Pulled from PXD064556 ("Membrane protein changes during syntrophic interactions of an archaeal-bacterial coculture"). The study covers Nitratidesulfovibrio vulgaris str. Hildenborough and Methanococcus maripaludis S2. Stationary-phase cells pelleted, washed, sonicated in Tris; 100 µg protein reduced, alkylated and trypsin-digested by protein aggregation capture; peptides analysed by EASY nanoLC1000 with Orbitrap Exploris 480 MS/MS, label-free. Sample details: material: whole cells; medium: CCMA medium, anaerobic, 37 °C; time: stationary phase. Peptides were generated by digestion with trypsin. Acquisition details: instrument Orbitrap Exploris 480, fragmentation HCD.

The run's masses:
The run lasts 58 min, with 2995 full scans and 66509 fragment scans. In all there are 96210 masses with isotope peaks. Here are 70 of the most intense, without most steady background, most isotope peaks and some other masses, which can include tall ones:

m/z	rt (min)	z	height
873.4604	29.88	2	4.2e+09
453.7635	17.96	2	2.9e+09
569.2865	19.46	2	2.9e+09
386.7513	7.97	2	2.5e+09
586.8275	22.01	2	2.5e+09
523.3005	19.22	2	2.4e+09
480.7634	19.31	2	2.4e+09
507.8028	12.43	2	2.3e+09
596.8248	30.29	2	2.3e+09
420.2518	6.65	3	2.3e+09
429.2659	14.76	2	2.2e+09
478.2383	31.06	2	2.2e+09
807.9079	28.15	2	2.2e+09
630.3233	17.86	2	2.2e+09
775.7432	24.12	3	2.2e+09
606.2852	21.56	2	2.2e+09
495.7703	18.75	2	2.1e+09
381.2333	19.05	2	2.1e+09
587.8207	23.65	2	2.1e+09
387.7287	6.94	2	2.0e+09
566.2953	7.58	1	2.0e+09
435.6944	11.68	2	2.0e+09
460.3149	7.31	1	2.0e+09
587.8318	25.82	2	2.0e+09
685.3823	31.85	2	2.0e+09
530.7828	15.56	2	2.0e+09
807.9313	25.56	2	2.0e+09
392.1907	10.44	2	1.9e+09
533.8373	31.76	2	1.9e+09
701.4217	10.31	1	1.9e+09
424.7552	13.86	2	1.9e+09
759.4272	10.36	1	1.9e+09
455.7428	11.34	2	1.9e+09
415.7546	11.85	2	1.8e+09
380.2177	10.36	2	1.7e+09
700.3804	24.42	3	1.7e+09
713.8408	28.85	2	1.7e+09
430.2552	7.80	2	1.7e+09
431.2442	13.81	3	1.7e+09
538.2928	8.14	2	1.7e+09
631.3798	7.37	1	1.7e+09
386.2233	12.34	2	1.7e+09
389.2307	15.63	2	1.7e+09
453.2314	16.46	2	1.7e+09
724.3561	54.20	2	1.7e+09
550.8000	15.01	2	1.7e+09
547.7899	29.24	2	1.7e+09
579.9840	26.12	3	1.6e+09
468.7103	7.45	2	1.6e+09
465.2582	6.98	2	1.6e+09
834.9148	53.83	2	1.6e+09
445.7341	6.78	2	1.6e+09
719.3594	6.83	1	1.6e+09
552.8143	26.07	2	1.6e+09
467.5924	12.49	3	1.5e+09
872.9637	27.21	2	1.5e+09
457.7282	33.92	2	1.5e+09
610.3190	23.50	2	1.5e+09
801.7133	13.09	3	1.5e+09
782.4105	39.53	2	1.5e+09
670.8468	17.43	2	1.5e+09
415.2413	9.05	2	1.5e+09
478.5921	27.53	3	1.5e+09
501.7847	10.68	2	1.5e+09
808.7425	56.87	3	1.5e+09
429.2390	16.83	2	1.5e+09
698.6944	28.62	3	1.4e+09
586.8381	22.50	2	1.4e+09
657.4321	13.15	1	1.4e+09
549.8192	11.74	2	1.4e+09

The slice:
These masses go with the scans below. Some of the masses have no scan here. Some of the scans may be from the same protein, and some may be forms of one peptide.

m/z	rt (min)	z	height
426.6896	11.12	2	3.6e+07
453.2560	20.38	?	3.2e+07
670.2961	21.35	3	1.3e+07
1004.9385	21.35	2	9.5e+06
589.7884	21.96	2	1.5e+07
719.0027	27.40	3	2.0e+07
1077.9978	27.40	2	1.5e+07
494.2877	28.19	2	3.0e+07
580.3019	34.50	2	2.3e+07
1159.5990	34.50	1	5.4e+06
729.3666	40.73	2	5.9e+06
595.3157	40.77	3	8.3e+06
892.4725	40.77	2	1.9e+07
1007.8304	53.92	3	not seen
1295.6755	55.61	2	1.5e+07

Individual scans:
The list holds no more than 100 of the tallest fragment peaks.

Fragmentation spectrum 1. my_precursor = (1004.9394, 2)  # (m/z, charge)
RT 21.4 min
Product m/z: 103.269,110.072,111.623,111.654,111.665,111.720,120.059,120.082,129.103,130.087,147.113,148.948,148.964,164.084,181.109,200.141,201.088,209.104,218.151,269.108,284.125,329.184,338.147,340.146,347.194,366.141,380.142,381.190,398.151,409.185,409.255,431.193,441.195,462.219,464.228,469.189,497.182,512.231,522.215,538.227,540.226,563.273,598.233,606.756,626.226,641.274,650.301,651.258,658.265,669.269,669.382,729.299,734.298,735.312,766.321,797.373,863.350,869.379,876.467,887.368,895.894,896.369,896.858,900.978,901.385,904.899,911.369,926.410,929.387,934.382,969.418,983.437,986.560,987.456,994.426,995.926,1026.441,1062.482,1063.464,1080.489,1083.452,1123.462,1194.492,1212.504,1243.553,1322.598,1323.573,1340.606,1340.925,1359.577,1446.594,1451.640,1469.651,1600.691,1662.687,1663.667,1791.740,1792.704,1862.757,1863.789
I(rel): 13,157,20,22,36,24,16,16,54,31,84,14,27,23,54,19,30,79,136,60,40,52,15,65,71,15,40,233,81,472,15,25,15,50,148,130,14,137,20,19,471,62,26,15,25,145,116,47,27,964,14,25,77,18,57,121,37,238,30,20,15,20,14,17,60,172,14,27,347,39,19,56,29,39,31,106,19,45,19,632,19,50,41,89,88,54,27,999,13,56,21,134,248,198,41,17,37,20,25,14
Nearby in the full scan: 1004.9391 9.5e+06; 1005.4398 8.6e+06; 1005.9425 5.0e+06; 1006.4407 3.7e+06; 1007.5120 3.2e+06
Best match: AEAHMEPYPGEFSTDEAK
Confidence in the match: near certain
Source protein: AdoMet-dependent heme synthase (ahbD, Q72DS4, Nitratidesulfovibrio vulgaris)
Annotation:
147.113 → y1
218.151 → y2
347.194 → y3
462.219 → y4
563.273 → y5
650.301 → y6
797.373 → y7
926.410 → y8
983.437 → y9
1080.489 → y10
1243.553 → y11
1340.606 → y12
1469.651 → y13
1600.691 → y14
869.379 → y15(2+)
904.899 → y16(2+)
969.418 → y17(2+)
201.088 → b2
409.185 → b4
540.226 → b5
669.269 → b6
766.321 → b7
929.387 → b8
1026.441 → b9
1083.452 → b10
1212.504 → b11
606.756 → b11(2+)
1359.577 → b12
1446.594 → b13
1662.687 → b15
1791.740 → b16
896.369 → b16(2+)
1862.757 → b17
129.103 → y1-H2O
130.087 → y1-NH3
200.141 → y2-H2O
329.184 → y3-H2O
1062.482 → y10-H2O
1063.464 → y10-NH3
1322.598 → y12-H2O
1323.573 → y12-NH3
1451.640 → y13-H2O
895.894 → y16-H2O(2+)
522.215 → b5-H2O
651.258 → b6-H2O
911.369 → b8-H2O
1194.492 → b11-H2O
887.368 → b16-H2O(2+)
381.190 → a4
512.231 → a5
641.274 → a6
901.385 → a8
995.926 → parent-H2O(2+)
181.109 → int AH-CO
209.104 → int AH
269.108 → int HM
284.125 → int PGE
338.147 → int EAH
340.146 → int AHM
380.142 → int HME-H2O
398.151 → int HME
431.193 → int PGEF
469.189 → int EAHM
110.072 → imm. H
120.082 → imm. F

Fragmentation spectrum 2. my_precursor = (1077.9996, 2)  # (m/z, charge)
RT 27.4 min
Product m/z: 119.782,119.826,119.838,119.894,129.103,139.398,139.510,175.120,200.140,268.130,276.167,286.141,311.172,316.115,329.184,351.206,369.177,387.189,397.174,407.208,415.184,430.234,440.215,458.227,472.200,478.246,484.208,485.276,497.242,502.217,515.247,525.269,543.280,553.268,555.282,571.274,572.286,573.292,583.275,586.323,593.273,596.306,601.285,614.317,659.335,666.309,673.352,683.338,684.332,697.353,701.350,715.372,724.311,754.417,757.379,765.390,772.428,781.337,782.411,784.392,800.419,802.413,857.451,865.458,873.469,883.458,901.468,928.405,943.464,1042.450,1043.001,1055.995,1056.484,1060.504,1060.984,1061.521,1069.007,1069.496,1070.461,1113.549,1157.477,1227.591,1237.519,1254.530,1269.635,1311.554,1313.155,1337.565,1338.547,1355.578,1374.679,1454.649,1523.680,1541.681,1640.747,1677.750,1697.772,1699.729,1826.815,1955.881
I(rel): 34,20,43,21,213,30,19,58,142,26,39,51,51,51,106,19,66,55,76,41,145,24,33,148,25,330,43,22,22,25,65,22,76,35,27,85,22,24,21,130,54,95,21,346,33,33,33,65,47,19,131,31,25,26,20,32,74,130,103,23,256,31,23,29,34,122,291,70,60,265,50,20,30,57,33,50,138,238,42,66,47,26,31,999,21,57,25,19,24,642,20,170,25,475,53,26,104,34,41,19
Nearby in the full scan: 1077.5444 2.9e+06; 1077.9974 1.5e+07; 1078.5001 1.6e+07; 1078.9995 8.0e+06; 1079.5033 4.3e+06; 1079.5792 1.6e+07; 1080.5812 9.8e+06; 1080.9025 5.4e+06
Best match: AKEEGVSVTPDNFGMDAMTR
Confidence in the match: near certain
Source protein: AdoMet-dependent heme synthase (ahbD, Q72DS4, Nitratidesulfovibrio vulgaris)
Annotation:
175.120 → y1
276.167 → y2
407.208 → y3
478.246 → y4
593.273 → y5
724.311 → y6
781.337 → y7
928.405 → y8
1042.450 → y9
1157.477 → y10
1254.530 → y11
1355.578 → y12
1454.649 → y13
1541.681 → y14
1640.747 → y15
1697.772 → y16
1826.815 → y17
200.140 → b2
329.184 → b3
458.227 → b4
515.247 → b5
614.317 → b6
701.350 → b7
800.419 → b8
901.468 → b9
1113.549 → b11
1227.591 → b12
1677.750 → b16
1337.565 → y12-H2O
1338.547 → y12-NH3
1523.680 → y14-H2O
311.172 → b3-H2O
440.215 → b4-H2O
497.242 → b5-H2O
596.306 → b6-H2O
683.338 → b7-H2O
782.411 → b8-H2O
883.458 → b9-H2O
430.234 → a4
586.323 → a6
673.352 → a7
772.428 → a8
873.469 → a9
268.130 → int EGV-H2O
286.141 → int EGV
316.115 → int EEG
369.177 → int KEE-H2O
387.189 → int KEE
415.184 → int EEGV

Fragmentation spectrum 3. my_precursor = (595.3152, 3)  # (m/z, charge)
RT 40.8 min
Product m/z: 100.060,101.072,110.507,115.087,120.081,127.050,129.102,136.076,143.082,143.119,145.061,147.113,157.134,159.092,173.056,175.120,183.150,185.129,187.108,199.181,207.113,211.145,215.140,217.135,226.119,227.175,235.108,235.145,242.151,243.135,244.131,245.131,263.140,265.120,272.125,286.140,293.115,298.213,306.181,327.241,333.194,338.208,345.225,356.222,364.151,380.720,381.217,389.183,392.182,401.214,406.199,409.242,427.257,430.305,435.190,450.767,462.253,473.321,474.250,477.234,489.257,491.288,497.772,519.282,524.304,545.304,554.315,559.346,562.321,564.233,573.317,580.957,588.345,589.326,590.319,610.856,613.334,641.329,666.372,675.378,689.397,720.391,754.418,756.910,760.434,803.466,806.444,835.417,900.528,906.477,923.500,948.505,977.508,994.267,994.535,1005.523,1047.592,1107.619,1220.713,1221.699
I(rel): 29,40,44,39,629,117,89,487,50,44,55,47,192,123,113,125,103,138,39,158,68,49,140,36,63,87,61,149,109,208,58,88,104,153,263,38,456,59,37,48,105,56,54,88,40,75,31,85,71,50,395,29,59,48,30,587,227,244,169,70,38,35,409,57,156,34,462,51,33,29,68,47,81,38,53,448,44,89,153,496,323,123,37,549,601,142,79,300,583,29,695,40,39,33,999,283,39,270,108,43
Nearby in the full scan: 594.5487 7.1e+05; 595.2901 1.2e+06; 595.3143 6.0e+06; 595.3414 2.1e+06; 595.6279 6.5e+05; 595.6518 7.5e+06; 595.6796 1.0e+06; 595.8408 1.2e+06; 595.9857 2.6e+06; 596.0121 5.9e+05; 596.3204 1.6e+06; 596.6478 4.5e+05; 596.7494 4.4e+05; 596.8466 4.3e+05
Best match: GDVYELIAYATDKGLR
Confidence in the match: near certain
Source protein: AdoMet-dependent heme synthase (ahbD, Q72DS4, Nitratidesulfovibrio vulgaris)
Annotation:
175.120 → y1
345.225 → y3
473.321 → y4
588.345 → y5
689.397 → y6
760.434 → y7
380.720 → y7(2+)
923.500 → y8
462.253 → y8(2+)
994.535 → y9
497.772 → y9(2+)
1107.619 → y10
554.315 → y10(2+)
1220.713 → y11
610.856 → y11(2+)
675.378 → y12(2+)
756.910 → y13(2+)
806.444 → y14(2+)
173.056 → b2
272.125 → b3
435.190 → b4
564.233 → b5
906.477 → y8-NH3
977.508 → y9-NH3
489.257 → y9-NH3(2+)
545.304 → y10-H2O(2+)
666.372 → y12-H2O(2+)
145.061 → a2
244.131 → a3
157.134 → int IA-CO
185.129 → int IA
199.181 → int LI-CO
207.113 → int AY-CO
215.140 → int EL-CO
227.175 → int LI
235.108 → int AY
235.145 → int VY-CO
243.135 → int EL
263.140 → int VY
265.120 → int YE-CO
293.115 → int YE
298.213 → int LIA
338.208 → int ELI-H2O
356.222 → int ELI
392.182 → int VYE
406.199 → int YEL
427.257 → int ELIA
519.282 → int YELI
136.076 → imm. Y
Probable second peptide in the scan: AAFPLMEGLIK (2+), giving b2 143.082, y1 147.113, y4 430.305, y5 559.346, y8 900.528, y9 1047.592

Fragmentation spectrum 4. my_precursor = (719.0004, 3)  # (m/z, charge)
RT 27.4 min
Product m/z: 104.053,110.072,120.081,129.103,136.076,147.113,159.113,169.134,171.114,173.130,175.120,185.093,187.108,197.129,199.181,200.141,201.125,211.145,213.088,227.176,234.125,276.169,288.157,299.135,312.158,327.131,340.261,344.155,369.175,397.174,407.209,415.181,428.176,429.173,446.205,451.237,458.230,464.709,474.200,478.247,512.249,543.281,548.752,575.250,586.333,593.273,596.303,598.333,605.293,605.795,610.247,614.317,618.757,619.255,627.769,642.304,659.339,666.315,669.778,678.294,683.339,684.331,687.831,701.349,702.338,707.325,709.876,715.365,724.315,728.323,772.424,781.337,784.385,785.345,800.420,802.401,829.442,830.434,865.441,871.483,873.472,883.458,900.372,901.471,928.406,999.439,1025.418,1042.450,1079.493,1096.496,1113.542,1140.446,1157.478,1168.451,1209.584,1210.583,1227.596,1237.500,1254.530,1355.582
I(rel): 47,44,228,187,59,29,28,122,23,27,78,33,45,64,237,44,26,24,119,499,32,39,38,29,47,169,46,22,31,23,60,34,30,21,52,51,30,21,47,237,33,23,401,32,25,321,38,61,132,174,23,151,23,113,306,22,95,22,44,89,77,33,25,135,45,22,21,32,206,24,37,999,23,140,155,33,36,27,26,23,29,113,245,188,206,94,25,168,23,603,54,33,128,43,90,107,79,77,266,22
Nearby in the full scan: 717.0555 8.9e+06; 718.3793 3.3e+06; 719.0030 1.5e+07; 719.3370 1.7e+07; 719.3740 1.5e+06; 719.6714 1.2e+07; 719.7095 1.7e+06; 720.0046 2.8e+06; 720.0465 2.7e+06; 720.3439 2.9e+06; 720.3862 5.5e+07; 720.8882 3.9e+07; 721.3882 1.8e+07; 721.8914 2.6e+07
The same neutral mass as scan 2, in a different charge state and at about the same time. Recurring here: scan 2's y5, y6, y7, y8, y9, y10, y11 and y12.
Best match: AKEEGVSVTPDNFGMDAMTR
Confidence in the match: near certain
Source protein: AdoMet-dependent heme synthase (ahbD, Q72DS4, Nitratidesulfovibrio vulgaris)
Annotation:
175.120 → y1
276.169 → y2
407.209 → y3
478.247 → y4
593.273 → y5
724.315 → y6
781.337 → y7
928.406 → y8
464.709 → y8(2+)
1042.450 → y9
1157.478 → y10
1254.530 → y11
627.769 → y11(2+)
1355.582 → y12
678.294 → y12(2+)
200.141 → b2
458.230 → b4
614.317 → b6
701.349 → b7
800.420 → b8
901.471 → b9
451.237 → b9(2+)
1113.542 → b11
1227.596 → b12
687.831 → b13(2+)
1025.418 → y9-NH3
1140.446 → y10-NH3
1237.500 → y11-NH3
619.255 → y11-NH3(2+)
669.778 → y12-NH3(2+)
312.158 → b3-NH3
596.303 → b6-H2O
683.339 → b7-H2O
883.458 → b9-H2O
1209.584 → b12-H2O
605.293 → b12-H2O(2+)
772.424 → a8
873.472 → a9
159.113 → int VS-CO
173.130 → int VT-CO
185.093 → int PD-CO
187.108 → int VS
201.125 → int VT
213.088 → int PD
288.157 → int SVT
327.131 → int PDN
415.181 → int EEGV
428.176 → int TPDN
474.200 → int PDNF
104.053 → imm. M
120.081 → imm. F
605.795 → b12-H2O(2+) 13C
1210.583 → b12-H2O 13C
Probable second peptide in the scan: ILLPVDGSESSYR (2+), giving b2 227.176, b3 340.261, y4 512.249, y6 728.323, y7 785.345, y8 900.372, y9 999.439, y10 1096.496

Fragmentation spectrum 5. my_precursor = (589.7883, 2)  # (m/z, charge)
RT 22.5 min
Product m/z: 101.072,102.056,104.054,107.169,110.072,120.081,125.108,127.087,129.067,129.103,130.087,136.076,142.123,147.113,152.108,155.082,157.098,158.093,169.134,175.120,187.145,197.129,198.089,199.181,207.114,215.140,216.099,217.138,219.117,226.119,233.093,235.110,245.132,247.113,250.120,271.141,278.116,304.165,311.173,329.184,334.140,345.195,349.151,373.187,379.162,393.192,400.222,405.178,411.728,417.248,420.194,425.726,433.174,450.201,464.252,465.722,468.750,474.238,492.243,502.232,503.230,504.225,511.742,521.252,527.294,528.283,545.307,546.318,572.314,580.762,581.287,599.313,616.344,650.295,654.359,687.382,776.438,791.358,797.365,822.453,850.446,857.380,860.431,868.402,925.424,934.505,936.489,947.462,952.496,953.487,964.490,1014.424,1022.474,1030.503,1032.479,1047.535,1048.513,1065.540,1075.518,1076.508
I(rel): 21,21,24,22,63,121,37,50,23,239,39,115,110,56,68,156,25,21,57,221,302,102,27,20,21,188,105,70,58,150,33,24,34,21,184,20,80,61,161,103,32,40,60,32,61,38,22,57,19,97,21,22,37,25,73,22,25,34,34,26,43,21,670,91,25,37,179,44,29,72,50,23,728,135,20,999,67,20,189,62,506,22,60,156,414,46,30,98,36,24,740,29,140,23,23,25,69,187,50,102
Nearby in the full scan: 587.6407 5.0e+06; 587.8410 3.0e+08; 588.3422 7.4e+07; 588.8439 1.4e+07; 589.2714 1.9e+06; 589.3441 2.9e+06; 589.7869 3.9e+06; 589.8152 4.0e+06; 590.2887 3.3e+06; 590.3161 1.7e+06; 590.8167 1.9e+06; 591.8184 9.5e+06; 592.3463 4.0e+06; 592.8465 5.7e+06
Best match: GVPGAFEQSMR
Confidence in the match: near certain
Source protein: AdoMet-dependent heme synthase (ahbD, Q72DS4, Nitratidesulfovibrio vulgaris)
Annotation:
175.120 → y1
393.192 → y3
521.252 → y4
650.295 → y5
797.365 → y6
868.402 → y7
925.424 → y8
1022.474 → y9
511.742 → y9(2+)
157.098 → b2
311.173 → b4
158.093 → y1-NH3
504.225 → y4-NH3
129.103 → a2
226.119 → int PGA
373.187 → int PGAF
405.178 → int FEQ
502.232 → int PGAFE
101.072 → imm. Q
102.056 → imm. E
104.054 → imm. M
120.081 → imm. F
Probable second peptide in the scan: LTNYAAQLER (2+), giving b2 215.140, y2 304.165, b3 329.184, y3 417.248, y4 545.307, y5 616.344, y6 687.382, y7 850.446, y8 964.490, y9 1065.540

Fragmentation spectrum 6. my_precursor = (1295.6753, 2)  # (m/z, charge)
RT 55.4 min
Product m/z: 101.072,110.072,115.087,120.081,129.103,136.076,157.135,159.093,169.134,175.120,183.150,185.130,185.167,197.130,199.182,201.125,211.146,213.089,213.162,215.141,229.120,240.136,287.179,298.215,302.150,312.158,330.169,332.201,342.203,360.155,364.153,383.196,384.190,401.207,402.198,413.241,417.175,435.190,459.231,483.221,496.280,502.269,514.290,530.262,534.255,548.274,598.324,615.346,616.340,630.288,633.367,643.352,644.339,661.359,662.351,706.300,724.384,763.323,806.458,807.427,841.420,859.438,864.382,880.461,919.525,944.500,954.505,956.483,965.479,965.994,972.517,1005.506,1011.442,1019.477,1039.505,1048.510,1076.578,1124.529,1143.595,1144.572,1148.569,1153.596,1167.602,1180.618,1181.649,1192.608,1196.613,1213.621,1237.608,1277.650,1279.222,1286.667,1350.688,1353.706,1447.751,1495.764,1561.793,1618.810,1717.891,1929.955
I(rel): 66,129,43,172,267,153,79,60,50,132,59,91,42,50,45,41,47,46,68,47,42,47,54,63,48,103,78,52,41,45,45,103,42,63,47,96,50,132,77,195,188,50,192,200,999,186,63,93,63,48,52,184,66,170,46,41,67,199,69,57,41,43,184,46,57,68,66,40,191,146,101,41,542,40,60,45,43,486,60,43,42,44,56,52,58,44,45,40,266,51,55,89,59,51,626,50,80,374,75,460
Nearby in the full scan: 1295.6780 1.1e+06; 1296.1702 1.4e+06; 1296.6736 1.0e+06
Best match: ALIDTFPDVGNPIIIFTGGDPMMR
Confidence in the match: very likely
Source protein: AdoMet-dependent heme synthase (ahbD, Q72DS4, Nitratidesulfovibrio vulgaris)
Annotation:
175.120 → y1
534.255 → y4
706.300 → y6
763.323 → y7
864.382 → y8
1011.442 → y9
1124.529 → y10
1237.608 → y11
1350.688 → y12
1447.751 → y13
724.384 → y13(2+)
1561.793 → y14
1618.810 → y15
1717.891 → y16
859.438 → y16(2+)
1929.955 → y18
965.479 → y18(2+)
185.130 → b2
298.215 → b3
413.241 → b4
514.290 → b5
661.359 → b6
972.517 → b9
1353.706 → b13
956.483 → y18-H2O(2+)
496.280 → b5-H2O
643.352 → b6-H2O
954.505 → b9-H2O
157.135 → a2
633.367 → a6
1286.667 → parent-H2O(2+)
183.150 → int PI-CO
201.125 → int ID-CO
211.146 → int PI
213.089 → int PD
229.120 → int ID
312.158 → int PDV
330.169 → int IDT
342.203 → int LID
360.155 → int FPD
364.153 → int DTF
483.221 → int PDVGN
120.081 → imm. F

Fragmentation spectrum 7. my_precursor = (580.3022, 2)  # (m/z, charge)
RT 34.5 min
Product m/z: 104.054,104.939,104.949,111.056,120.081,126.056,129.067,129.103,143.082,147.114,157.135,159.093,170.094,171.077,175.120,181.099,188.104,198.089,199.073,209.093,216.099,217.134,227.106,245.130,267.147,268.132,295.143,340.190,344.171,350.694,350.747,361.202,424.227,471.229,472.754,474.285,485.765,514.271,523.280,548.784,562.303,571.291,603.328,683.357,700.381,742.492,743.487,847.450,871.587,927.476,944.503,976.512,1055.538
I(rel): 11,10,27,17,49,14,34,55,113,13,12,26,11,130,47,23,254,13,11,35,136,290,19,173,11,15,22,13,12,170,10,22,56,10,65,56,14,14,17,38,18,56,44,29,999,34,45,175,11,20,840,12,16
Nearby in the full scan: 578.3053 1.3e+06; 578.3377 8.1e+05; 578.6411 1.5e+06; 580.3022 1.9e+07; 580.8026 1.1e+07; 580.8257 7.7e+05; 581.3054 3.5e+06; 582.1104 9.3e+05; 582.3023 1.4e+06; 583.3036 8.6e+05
Best match: NTPFPEIWR
Confidence in the match: near certain
Source protein: AdoMet-dependent heme synthase (ahbD, Q72DS4, Nitratidesulfovibrio vulgaris)
Annotation:
175.120 → y1
361.202 → y2
474.285 → y3
603.328 → y4
700.381 → y5
350.694 → y5(2+)
847.450 → y6
424.227 → y6(2+)
944.503 → y7
472.754 → y7(2+)
523.280 → y8(2+)
216.099 → b2
344.171 → y2-NH3
683.357 → y5-NH3
927.476 → y7-NH3
514.271 → y8-H2O(2+)
198.089 → b2-H2O
199.073 → b2-NH3
295.143 → b3-H2O
188.104 → a2
571.291 → parent-H2O(2+)
209.093 → int PE-H2O
217.134 → int PF-CO
227.106 → int PE
245.130 → int PF
340.190 → int PEI
471.229 → int PFPE
120.081 → imm. F
159.093 → imm. W

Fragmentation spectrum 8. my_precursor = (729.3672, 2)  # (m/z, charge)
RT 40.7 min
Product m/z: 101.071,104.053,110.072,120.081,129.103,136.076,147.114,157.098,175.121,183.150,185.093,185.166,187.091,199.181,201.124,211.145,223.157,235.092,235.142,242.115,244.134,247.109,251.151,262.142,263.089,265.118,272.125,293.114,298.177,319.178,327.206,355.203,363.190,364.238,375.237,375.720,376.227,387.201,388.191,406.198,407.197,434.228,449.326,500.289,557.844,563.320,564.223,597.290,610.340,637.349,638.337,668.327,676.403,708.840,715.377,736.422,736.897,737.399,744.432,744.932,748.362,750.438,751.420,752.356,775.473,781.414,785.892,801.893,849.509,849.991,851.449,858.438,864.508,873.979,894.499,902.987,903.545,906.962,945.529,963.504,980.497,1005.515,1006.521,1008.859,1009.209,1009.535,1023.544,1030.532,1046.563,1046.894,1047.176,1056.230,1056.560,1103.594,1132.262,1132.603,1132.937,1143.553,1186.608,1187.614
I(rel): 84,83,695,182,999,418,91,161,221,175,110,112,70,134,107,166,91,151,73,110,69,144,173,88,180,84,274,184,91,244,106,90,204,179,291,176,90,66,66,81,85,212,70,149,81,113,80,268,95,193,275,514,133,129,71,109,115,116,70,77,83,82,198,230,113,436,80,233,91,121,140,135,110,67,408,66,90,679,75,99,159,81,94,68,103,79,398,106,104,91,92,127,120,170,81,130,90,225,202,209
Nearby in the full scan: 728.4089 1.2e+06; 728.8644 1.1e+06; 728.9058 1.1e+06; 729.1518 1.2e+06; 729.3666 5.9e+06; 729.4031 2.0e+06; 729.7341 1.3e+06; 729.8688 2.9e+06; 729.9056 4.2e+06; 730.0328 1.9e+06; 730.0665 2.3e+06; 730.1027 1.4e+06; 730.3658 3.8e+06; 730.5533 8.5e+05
Against scan 3, the neutral mass is about 326.20 Da lighter. Shared peaks include scan 3's b3. Moved by the same mass: that scan's y4 to 147.114 (y1 here), y5 to 262.142 (y2 here), y6 to 363.190 (y3 here), y7 to 434.228 (y4 here), y8 to 597.290 (y5 here).
Best match: GDVYELIAYATDK
Confidence in the match: near certain
Source protein: AdoMet-dependent heme synthase (ahbD, Q72DS4, Nitratidesulfovibrio vulgaris)
Annotation:
147.114 → y1
262.142 → y2
363.190 → y3
434.228 → y4
597.290 → y5
668.327 → y6
781.414 → y7
894.499 → y8
1023.544 → y9
1186.608 → y10
272.125 → b3
129.103 → y1-H2O
1006.521 → y9-NH3
244.134 → a3
388.191 → int YEL-H2O
406.198 → int YEL
407.197 → int AYAT
136.076 → imm. Y
1187.614 → y10 13C

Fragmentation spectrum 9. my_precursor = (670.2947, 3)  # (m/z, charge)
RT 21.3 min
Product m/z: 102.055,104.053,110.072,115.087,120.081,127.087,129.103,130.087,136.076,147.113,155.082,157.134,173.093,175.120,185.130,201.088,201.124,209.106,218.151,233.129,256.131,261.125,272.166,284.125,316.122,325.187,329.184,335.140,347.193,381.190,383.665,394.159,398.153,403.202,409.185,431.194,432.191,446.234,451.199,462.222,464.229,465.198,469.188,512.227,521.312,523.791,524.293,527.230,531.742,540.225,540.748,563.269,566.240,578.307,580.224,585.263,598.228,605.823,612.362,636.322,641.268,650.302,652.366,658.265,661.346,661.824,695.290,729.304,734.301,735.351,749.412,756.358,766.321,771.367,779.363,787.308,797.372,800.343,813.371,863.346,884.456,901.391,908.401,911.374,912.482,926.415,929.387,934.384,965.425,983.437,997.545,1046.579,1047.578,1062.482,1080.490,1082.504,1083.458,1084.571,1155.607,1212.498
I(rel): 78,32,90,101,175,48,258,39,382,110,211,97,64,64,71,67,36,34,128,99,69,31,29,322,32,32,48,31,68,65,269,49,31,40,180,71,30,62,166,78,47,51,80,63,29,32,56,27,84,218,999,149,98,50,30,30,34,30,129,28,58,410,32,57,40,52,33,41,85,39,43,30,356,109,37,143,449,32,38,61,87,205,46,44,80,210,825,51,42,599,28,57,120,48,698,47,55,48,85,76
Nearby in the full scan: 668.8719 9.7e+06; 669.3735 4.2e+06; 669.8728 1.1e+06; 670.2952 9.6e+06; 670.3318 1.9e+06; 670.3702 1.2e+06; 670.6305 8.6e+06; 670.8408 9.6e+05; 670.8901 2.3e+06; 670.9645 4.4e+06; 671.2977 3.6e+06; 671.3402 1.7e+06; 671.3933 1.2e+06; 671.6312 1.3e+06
The same neutral mass as scan 1, in a different charge state and at about the same time. Recurring here: scan 1's y3, y4, y5, y6, y7, y8, y9 and y10.
Best match: AEAHMEPYPGEFSTDEAK
Confidence in the match: near certain
Source protein: AdoMet-dependent heme synthase (ahbD, Q72DS4, Nitratidesulfovibrio vulgaris)
Annotation:
147.113 → y1
218.151 → y2
347.193 → y3
462.222 → y4
563.269 → y5
650.302 → y6
797.372 → y7
926.415 → y8
983.437 → y9
1080.490 → y10
540.748 → y10(2+)
201.088 → b2
409.185 → b4
540.225 → b5
335.140 → b6(2+)
766.321 → b7
383.665 → b7(2+)
929.387 → b8
465.198 → b8(2+)
1083.458 → b10
1212.498 → b11
129.103 → y1-H2O
130.087 → y1-NH3
201.124 → y2-NH3
329.184 → y3-H2O
779.363 → y7-H2O
908.401 → y8-H2O
965.425 → y9-H2O
1062.482 → y10-H2O
531.742 → y10-H2O(2+)
911.374 → b8-H2O
173.093 → a2
381.190 → a4
512.227 → a5
901.391 → a8
127.087 → int PG-CO
155.082 → int PG
209.106 → int AH
233.129 → int PY-CO
261.125 → int PY
284.125 → int PGE
398.153 → int HME
431.194 → int PGEF
469.188 → int EAHM
102.055 → imm. E
104.053 → imm. M
110.072 → imm. H
120.081 → imm. F
136.076 → imm. Y
Probable second peptide in the scan: AIASLISVHGDEK (2+), giving b2 185.130, y5 585.263, y7 771.367, y8 884.456, y10 1084.571, y11 1155.607

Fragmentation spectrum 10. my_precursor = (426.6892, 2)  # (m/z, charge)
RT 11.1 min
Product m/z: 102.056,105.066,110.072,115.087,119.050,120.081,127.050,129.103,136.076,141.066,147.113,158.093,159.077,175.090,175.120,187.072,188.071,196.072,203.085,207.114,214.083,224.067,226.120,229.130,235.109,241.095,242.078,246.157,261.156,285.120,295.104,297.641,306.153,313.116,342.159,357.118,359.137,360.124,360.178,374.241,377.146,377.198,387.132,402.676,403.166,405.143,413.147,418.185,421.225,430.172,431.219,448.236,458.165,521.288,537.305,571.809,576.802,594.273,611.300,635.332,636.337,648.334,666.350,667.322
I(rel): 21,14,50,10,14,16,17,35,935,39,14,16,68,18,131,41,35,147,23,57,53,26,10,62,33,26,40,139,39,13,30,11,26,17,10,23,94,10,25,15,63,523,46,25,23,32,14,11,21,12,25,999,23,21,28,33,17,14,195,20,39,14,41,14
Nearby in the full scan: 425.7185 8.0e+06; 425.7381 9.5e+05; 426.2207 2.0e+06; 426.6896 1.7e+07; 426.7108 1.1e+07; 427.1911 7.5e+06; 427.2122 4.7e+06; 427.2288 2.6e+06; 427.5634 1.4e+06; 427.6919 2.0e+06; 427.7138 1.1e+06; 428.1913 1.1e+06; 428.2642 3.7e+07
Best match: no peptide assigned

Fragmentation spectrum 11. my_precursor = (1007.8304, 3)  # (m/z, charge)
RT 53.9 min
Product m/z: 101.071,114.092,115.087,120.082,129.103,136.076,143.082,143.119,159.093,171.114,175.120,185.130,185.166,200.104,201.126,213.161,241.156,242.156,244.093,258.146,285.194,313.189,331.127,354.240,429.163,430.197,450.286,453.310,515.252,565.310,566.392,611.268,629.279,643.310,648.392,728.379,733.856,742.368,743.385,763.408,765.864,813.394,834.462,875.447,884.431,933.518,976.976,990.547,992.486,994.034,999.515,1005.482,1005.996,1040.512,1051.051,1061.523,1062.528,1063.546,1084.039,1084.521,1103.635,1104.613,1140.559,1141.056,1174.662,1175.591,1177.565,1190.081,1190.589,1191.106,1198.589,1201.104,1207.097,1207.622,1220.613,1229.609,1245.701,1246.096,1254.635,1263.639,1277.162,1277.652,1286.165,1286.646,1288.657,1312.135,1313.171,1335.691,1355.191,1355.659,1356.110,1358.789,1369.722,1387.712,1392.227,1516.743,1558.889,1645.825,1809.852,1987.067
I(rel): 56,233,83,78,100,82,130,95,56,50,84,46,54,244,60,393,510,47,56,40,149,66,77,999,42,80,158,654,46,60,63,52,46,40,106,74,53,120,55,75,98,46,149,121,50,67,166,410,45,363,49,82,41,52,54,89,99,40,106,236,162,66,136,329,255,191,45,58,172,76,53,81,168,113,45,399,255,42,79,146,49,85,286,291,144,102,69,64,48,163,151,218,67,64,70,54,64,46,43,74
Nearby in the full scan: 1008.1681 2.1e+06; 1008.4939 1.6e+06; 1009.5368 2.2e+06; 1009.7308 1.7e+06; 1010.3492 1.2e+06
Best match: AAGLSDQVISAAEYEEVLNWFYDFRK
Confidence in the match: near certain
Source protein: AdoMet-dependent heme synthase (ahbD, Q72DS4, Nitratidesulfovibrio vulgaris)
Annotation:
450.286 → y3
565.310 → y4
728.379 → y5
875.447 → y6
1061.523 → y7
1175.591 → y8
1288.657 → y9
1387.712 → y10
1516.743 → y11
1645.825 → y12
1040.512 → y16(2+)
1140.559 → y18(2+)
1190.081 → y19(2+)
143.082 → b2
200.104 → b3
313.189 → b4
515.252 → b6
643.310 → b7
742.368 → b8
129.103 → y1-H2O
1369.722 → y10-H2O
115.087 → a2
285.194 → a4
101.071 → imm. Q
120.082 → imm. F
136.076 → imm. Y
159.093 → imm. W
1062.528 → y7 13C
1141.056 → y18(2+) 13C

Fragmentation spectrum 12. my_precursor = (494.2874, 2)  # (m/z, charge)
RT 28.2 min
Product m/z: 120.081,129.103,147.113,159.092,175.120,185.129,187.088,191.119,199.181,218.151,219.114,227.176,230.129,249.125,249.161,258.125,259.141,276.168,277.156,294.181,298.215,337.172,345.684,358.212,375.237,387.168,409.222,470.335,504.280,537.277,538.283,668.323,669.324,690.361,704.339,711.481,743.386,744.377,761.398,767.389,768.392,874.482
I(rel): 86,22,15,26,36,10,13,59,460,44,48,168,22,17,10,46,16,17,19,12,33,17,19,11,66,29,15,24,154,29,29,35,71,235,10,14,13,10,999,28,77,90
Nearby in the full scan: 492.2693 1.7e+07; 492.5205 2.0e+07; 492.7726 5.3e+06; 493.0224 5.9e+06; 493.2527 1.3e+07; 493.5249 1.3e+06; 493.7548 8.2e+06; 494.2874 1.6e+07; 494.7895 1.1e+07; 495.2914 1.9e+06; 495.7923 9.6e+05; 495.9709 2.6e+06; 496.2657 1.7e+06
Best match: LIAWEVTR
Confidence in the match: near certain
Source protein: AdoMet-dependent heme synthase (ahbD, Q72DS4, Nitratidesulfovibrio vulgaris)
Annotation:
175.120 → y1
276.168 → y2
375.237 → y3
504.280 → y4
690.361 → y5
345.684 → y5(2+)
761.398 → y6
874.482 → y7
227.176 → b2
298.215 → b3
259.141 → y2-NH3
358.212 → y3-NH3
337.172 → y5-NH3(2+)
743.386 → y6-H2O
744.377 → y6-NH3
199.181 → a2
185.129 → int IA
230.129 → int AW-CO
258.125 → int AW
387.168 → int AWE
159.092 → imm. W
Probable second peptide in the scan: AFVMQFSR (2+), giving b2 219.114, y3 409.222, y4 537.277, y5 668.323, y6 767.389

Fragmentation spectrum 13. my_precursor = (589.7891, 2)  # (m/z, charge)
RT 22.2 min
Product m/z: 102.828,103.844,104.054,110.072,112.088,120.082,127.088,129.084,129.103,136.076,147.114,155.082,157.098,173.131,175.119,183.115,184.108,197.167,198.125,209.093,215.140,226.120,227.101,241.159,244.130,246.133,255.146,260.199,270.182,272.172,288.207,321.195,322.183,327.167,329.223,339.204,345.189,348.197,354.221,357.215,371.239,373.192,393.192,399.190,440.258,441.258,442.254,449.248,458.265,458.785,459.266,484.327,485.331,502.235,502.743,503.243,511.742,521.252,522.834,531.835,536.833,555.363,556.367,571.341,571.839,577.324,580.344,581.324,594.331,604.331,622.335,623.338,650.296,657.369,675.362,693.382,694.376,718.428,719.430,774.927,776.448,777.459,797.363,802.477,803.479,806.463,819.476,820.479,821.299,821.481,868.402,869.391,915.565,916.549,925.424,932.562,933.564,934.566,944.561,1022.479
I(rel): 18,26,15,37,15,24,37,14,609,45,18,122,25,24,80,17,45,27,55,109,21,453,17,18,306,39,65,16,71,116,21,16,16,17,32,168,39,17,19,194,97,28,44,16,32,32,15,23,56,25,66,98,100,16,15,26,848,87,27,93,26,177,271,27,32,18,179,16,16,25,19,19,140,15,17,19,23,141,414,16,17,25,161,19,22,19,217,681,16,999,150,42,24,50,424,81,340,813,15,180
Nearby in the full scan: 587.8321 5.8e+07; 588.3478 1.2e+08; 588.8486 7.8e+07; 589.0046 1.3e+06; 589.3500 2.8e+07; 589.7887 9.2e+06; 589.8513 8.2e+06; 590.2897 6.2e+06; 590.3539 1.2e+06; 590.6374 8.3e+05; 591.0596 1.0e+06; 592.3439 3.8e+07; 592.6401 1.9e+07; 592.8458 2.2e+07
Same precursor as scan 5 and at about the same time. Shared peaks include scan 5's y3, y4, y5, y6, y7, y8, y9 and y9(2+).
Best match: GVPGAFEQSMR
Confidence in the match: near certain
Source protein: AdoMet-dependent heme synthase (ahbD, Q72DS4, Nitratidesulfovibrio vulgaris)
Annotation:
175.119 → y1
393.192 → y3
521.252 → y4
650.296 → y5
797.363 → y6
399.190 → y6(2+)
868.402 → y7
925.424 → y8
1022.479 → y9
511.742 → y9(2+)
157.098 → b2
503.243 → y4-H2O
502.743 → y9-H2O(2+)
129.103 → a2
226.120 → int PGA
502.235 → int PGAFE
104.054 → imm. M
112.088 → imm. R-NH3
120.082 → imm. F
Probable second peptide in the scan: DKLTYAIVPR (2+), giving b2 244.130, y2 272.172, b3 357.215, y3 371.239, b4 458.265, y4 484.327, y5 555.363, y6 718.428, y7 819.476, y8 932.562

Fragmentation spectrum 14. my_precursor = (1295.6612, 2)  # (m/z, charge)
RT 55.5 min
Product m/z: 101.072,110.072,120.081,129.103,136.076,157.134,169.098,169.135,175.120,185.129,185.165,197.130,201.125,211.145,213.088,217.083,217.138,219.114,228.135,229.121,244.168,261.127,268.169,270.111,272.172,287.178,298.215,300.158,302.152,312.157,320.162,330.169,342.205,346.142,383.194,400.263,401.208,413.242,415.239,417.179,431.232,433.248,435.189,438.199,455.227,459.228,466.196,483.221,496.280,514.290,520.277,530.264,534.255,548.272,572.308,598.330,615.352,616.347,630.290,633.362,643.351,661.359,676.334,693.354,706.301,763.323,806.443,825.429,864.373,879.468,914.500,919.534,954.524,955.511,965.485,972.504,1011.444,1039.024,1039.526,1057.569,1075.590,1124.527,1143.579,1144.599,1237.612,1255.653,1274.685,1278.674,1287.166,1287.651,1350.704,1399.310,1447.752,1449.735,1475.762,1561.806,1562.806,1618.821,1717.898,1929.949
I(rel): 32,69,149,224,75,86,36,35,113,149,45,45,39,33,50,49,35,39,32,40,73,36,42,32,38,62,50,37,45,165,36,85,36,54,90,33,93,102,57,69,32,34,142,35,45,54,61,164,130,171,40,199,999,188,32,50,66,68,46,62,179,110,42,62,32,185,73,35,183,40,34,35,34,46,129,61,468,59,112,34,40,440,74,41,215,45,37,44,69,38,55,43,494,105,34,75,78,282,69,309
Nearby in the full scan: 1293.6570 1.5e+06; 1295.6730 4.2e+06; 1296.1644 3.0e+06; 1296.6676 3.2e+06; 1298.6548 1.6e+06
Same precursor as scan 6 and at about the same time. Shared peaks include scan 6's y11, y12, y13, y14, y15, y16, y18 and y18(2+).
Best match: ALIDTFPDVGNPIIIFTGGDPMMR
Confidence in the match: near certain
Source protein: AdoMet-dependent heme synthase (ahbD, Q72DS4, Nitratidesulfovibrio vulgaris)
Annotation:
175.120 → y1
534.255 → y4
706.301 → y6
763.323 → y7
864.373 → y8
1011.444 → y9
1124.527 → y10
1237.612 → y11
1350.704 → y12
1447.752 → y13
1561.806 → y14
1618.821 → y15
1717.898 → y16
1929.949 → y18
965.485 → y18(2+)
1039.024 → y19(2+)
185.129 → b2
298.215 → b3
413.242 → b4
514.290 → b5
661.359 → b6
972.504 → b9
1143.579 → b11
496.280 → b5-H2O
643.351 → b6-H2O
157.134 → a2
633.362 → a6
1287.166 → parent-NH3(2+)
201.125 → int ID-CO
211.145 → int PI
213.088 → int PD
217.083 → int DT
229.121 → int ID
270.111 → int GDP
312.157 → int PDV
330.169 → int IDT
342.205 → int LID
459.228 → int FPDV
483.221 → int PDVGN
120.081 → imm. F
1039.526 → y19(2+) 13C
1562.806 → y14 13C

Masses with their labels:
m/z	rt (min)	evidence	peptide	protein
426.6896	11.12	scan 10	no label	-
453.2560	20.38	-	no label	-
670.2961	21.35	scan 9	AEAHMEPYPGEFSTDEAK	ahbD
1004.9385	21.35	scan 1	AEAHMEPYPGEFSTDEAK	ahbD
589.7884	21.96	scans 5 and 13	GVPGAFEQSMR	ahbD
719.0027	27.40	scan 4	AKEEGVSVTPDNFGMDAMTR	ahbD
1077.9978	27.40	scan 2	AKEEGVSVTPDNFGMDAMTR	ahbD
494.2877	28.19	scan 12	LIAWEVTR	ahbD
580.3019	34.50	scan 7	NTPFPEIWR	ahbD
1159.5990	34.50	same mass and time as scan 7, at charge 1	NTPFPEIWR	ahbD
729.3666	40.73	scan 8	GDVYELIAYATDK	ahbD
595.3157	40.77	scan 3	GDVYELIAYATDKGLR	ahbD
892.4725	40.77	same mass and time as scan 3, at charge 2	GDVYELIAYATDKGLR	ahbD
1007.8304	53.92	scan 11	AAGLSDQVISAAEYEEVLNWFYDFRK	ahbD
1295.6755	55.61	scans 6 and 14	ALIDTFPDVGNPIIIFTGGDPMMR	ahbD

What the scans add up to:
- Scans 1, 2, 3, 4, 5, 6, 7, 8, 9, 11, 12, 13 and 14: 9 peptides of AdoMet-dependent heme synthase (ahbD, Q72DS4, Nitratidesulfovibrio vulgaris). These scans cover residues 22-29, 40-97, 140-150, 202-227, 249-268 and 300-308 of its 367 residues.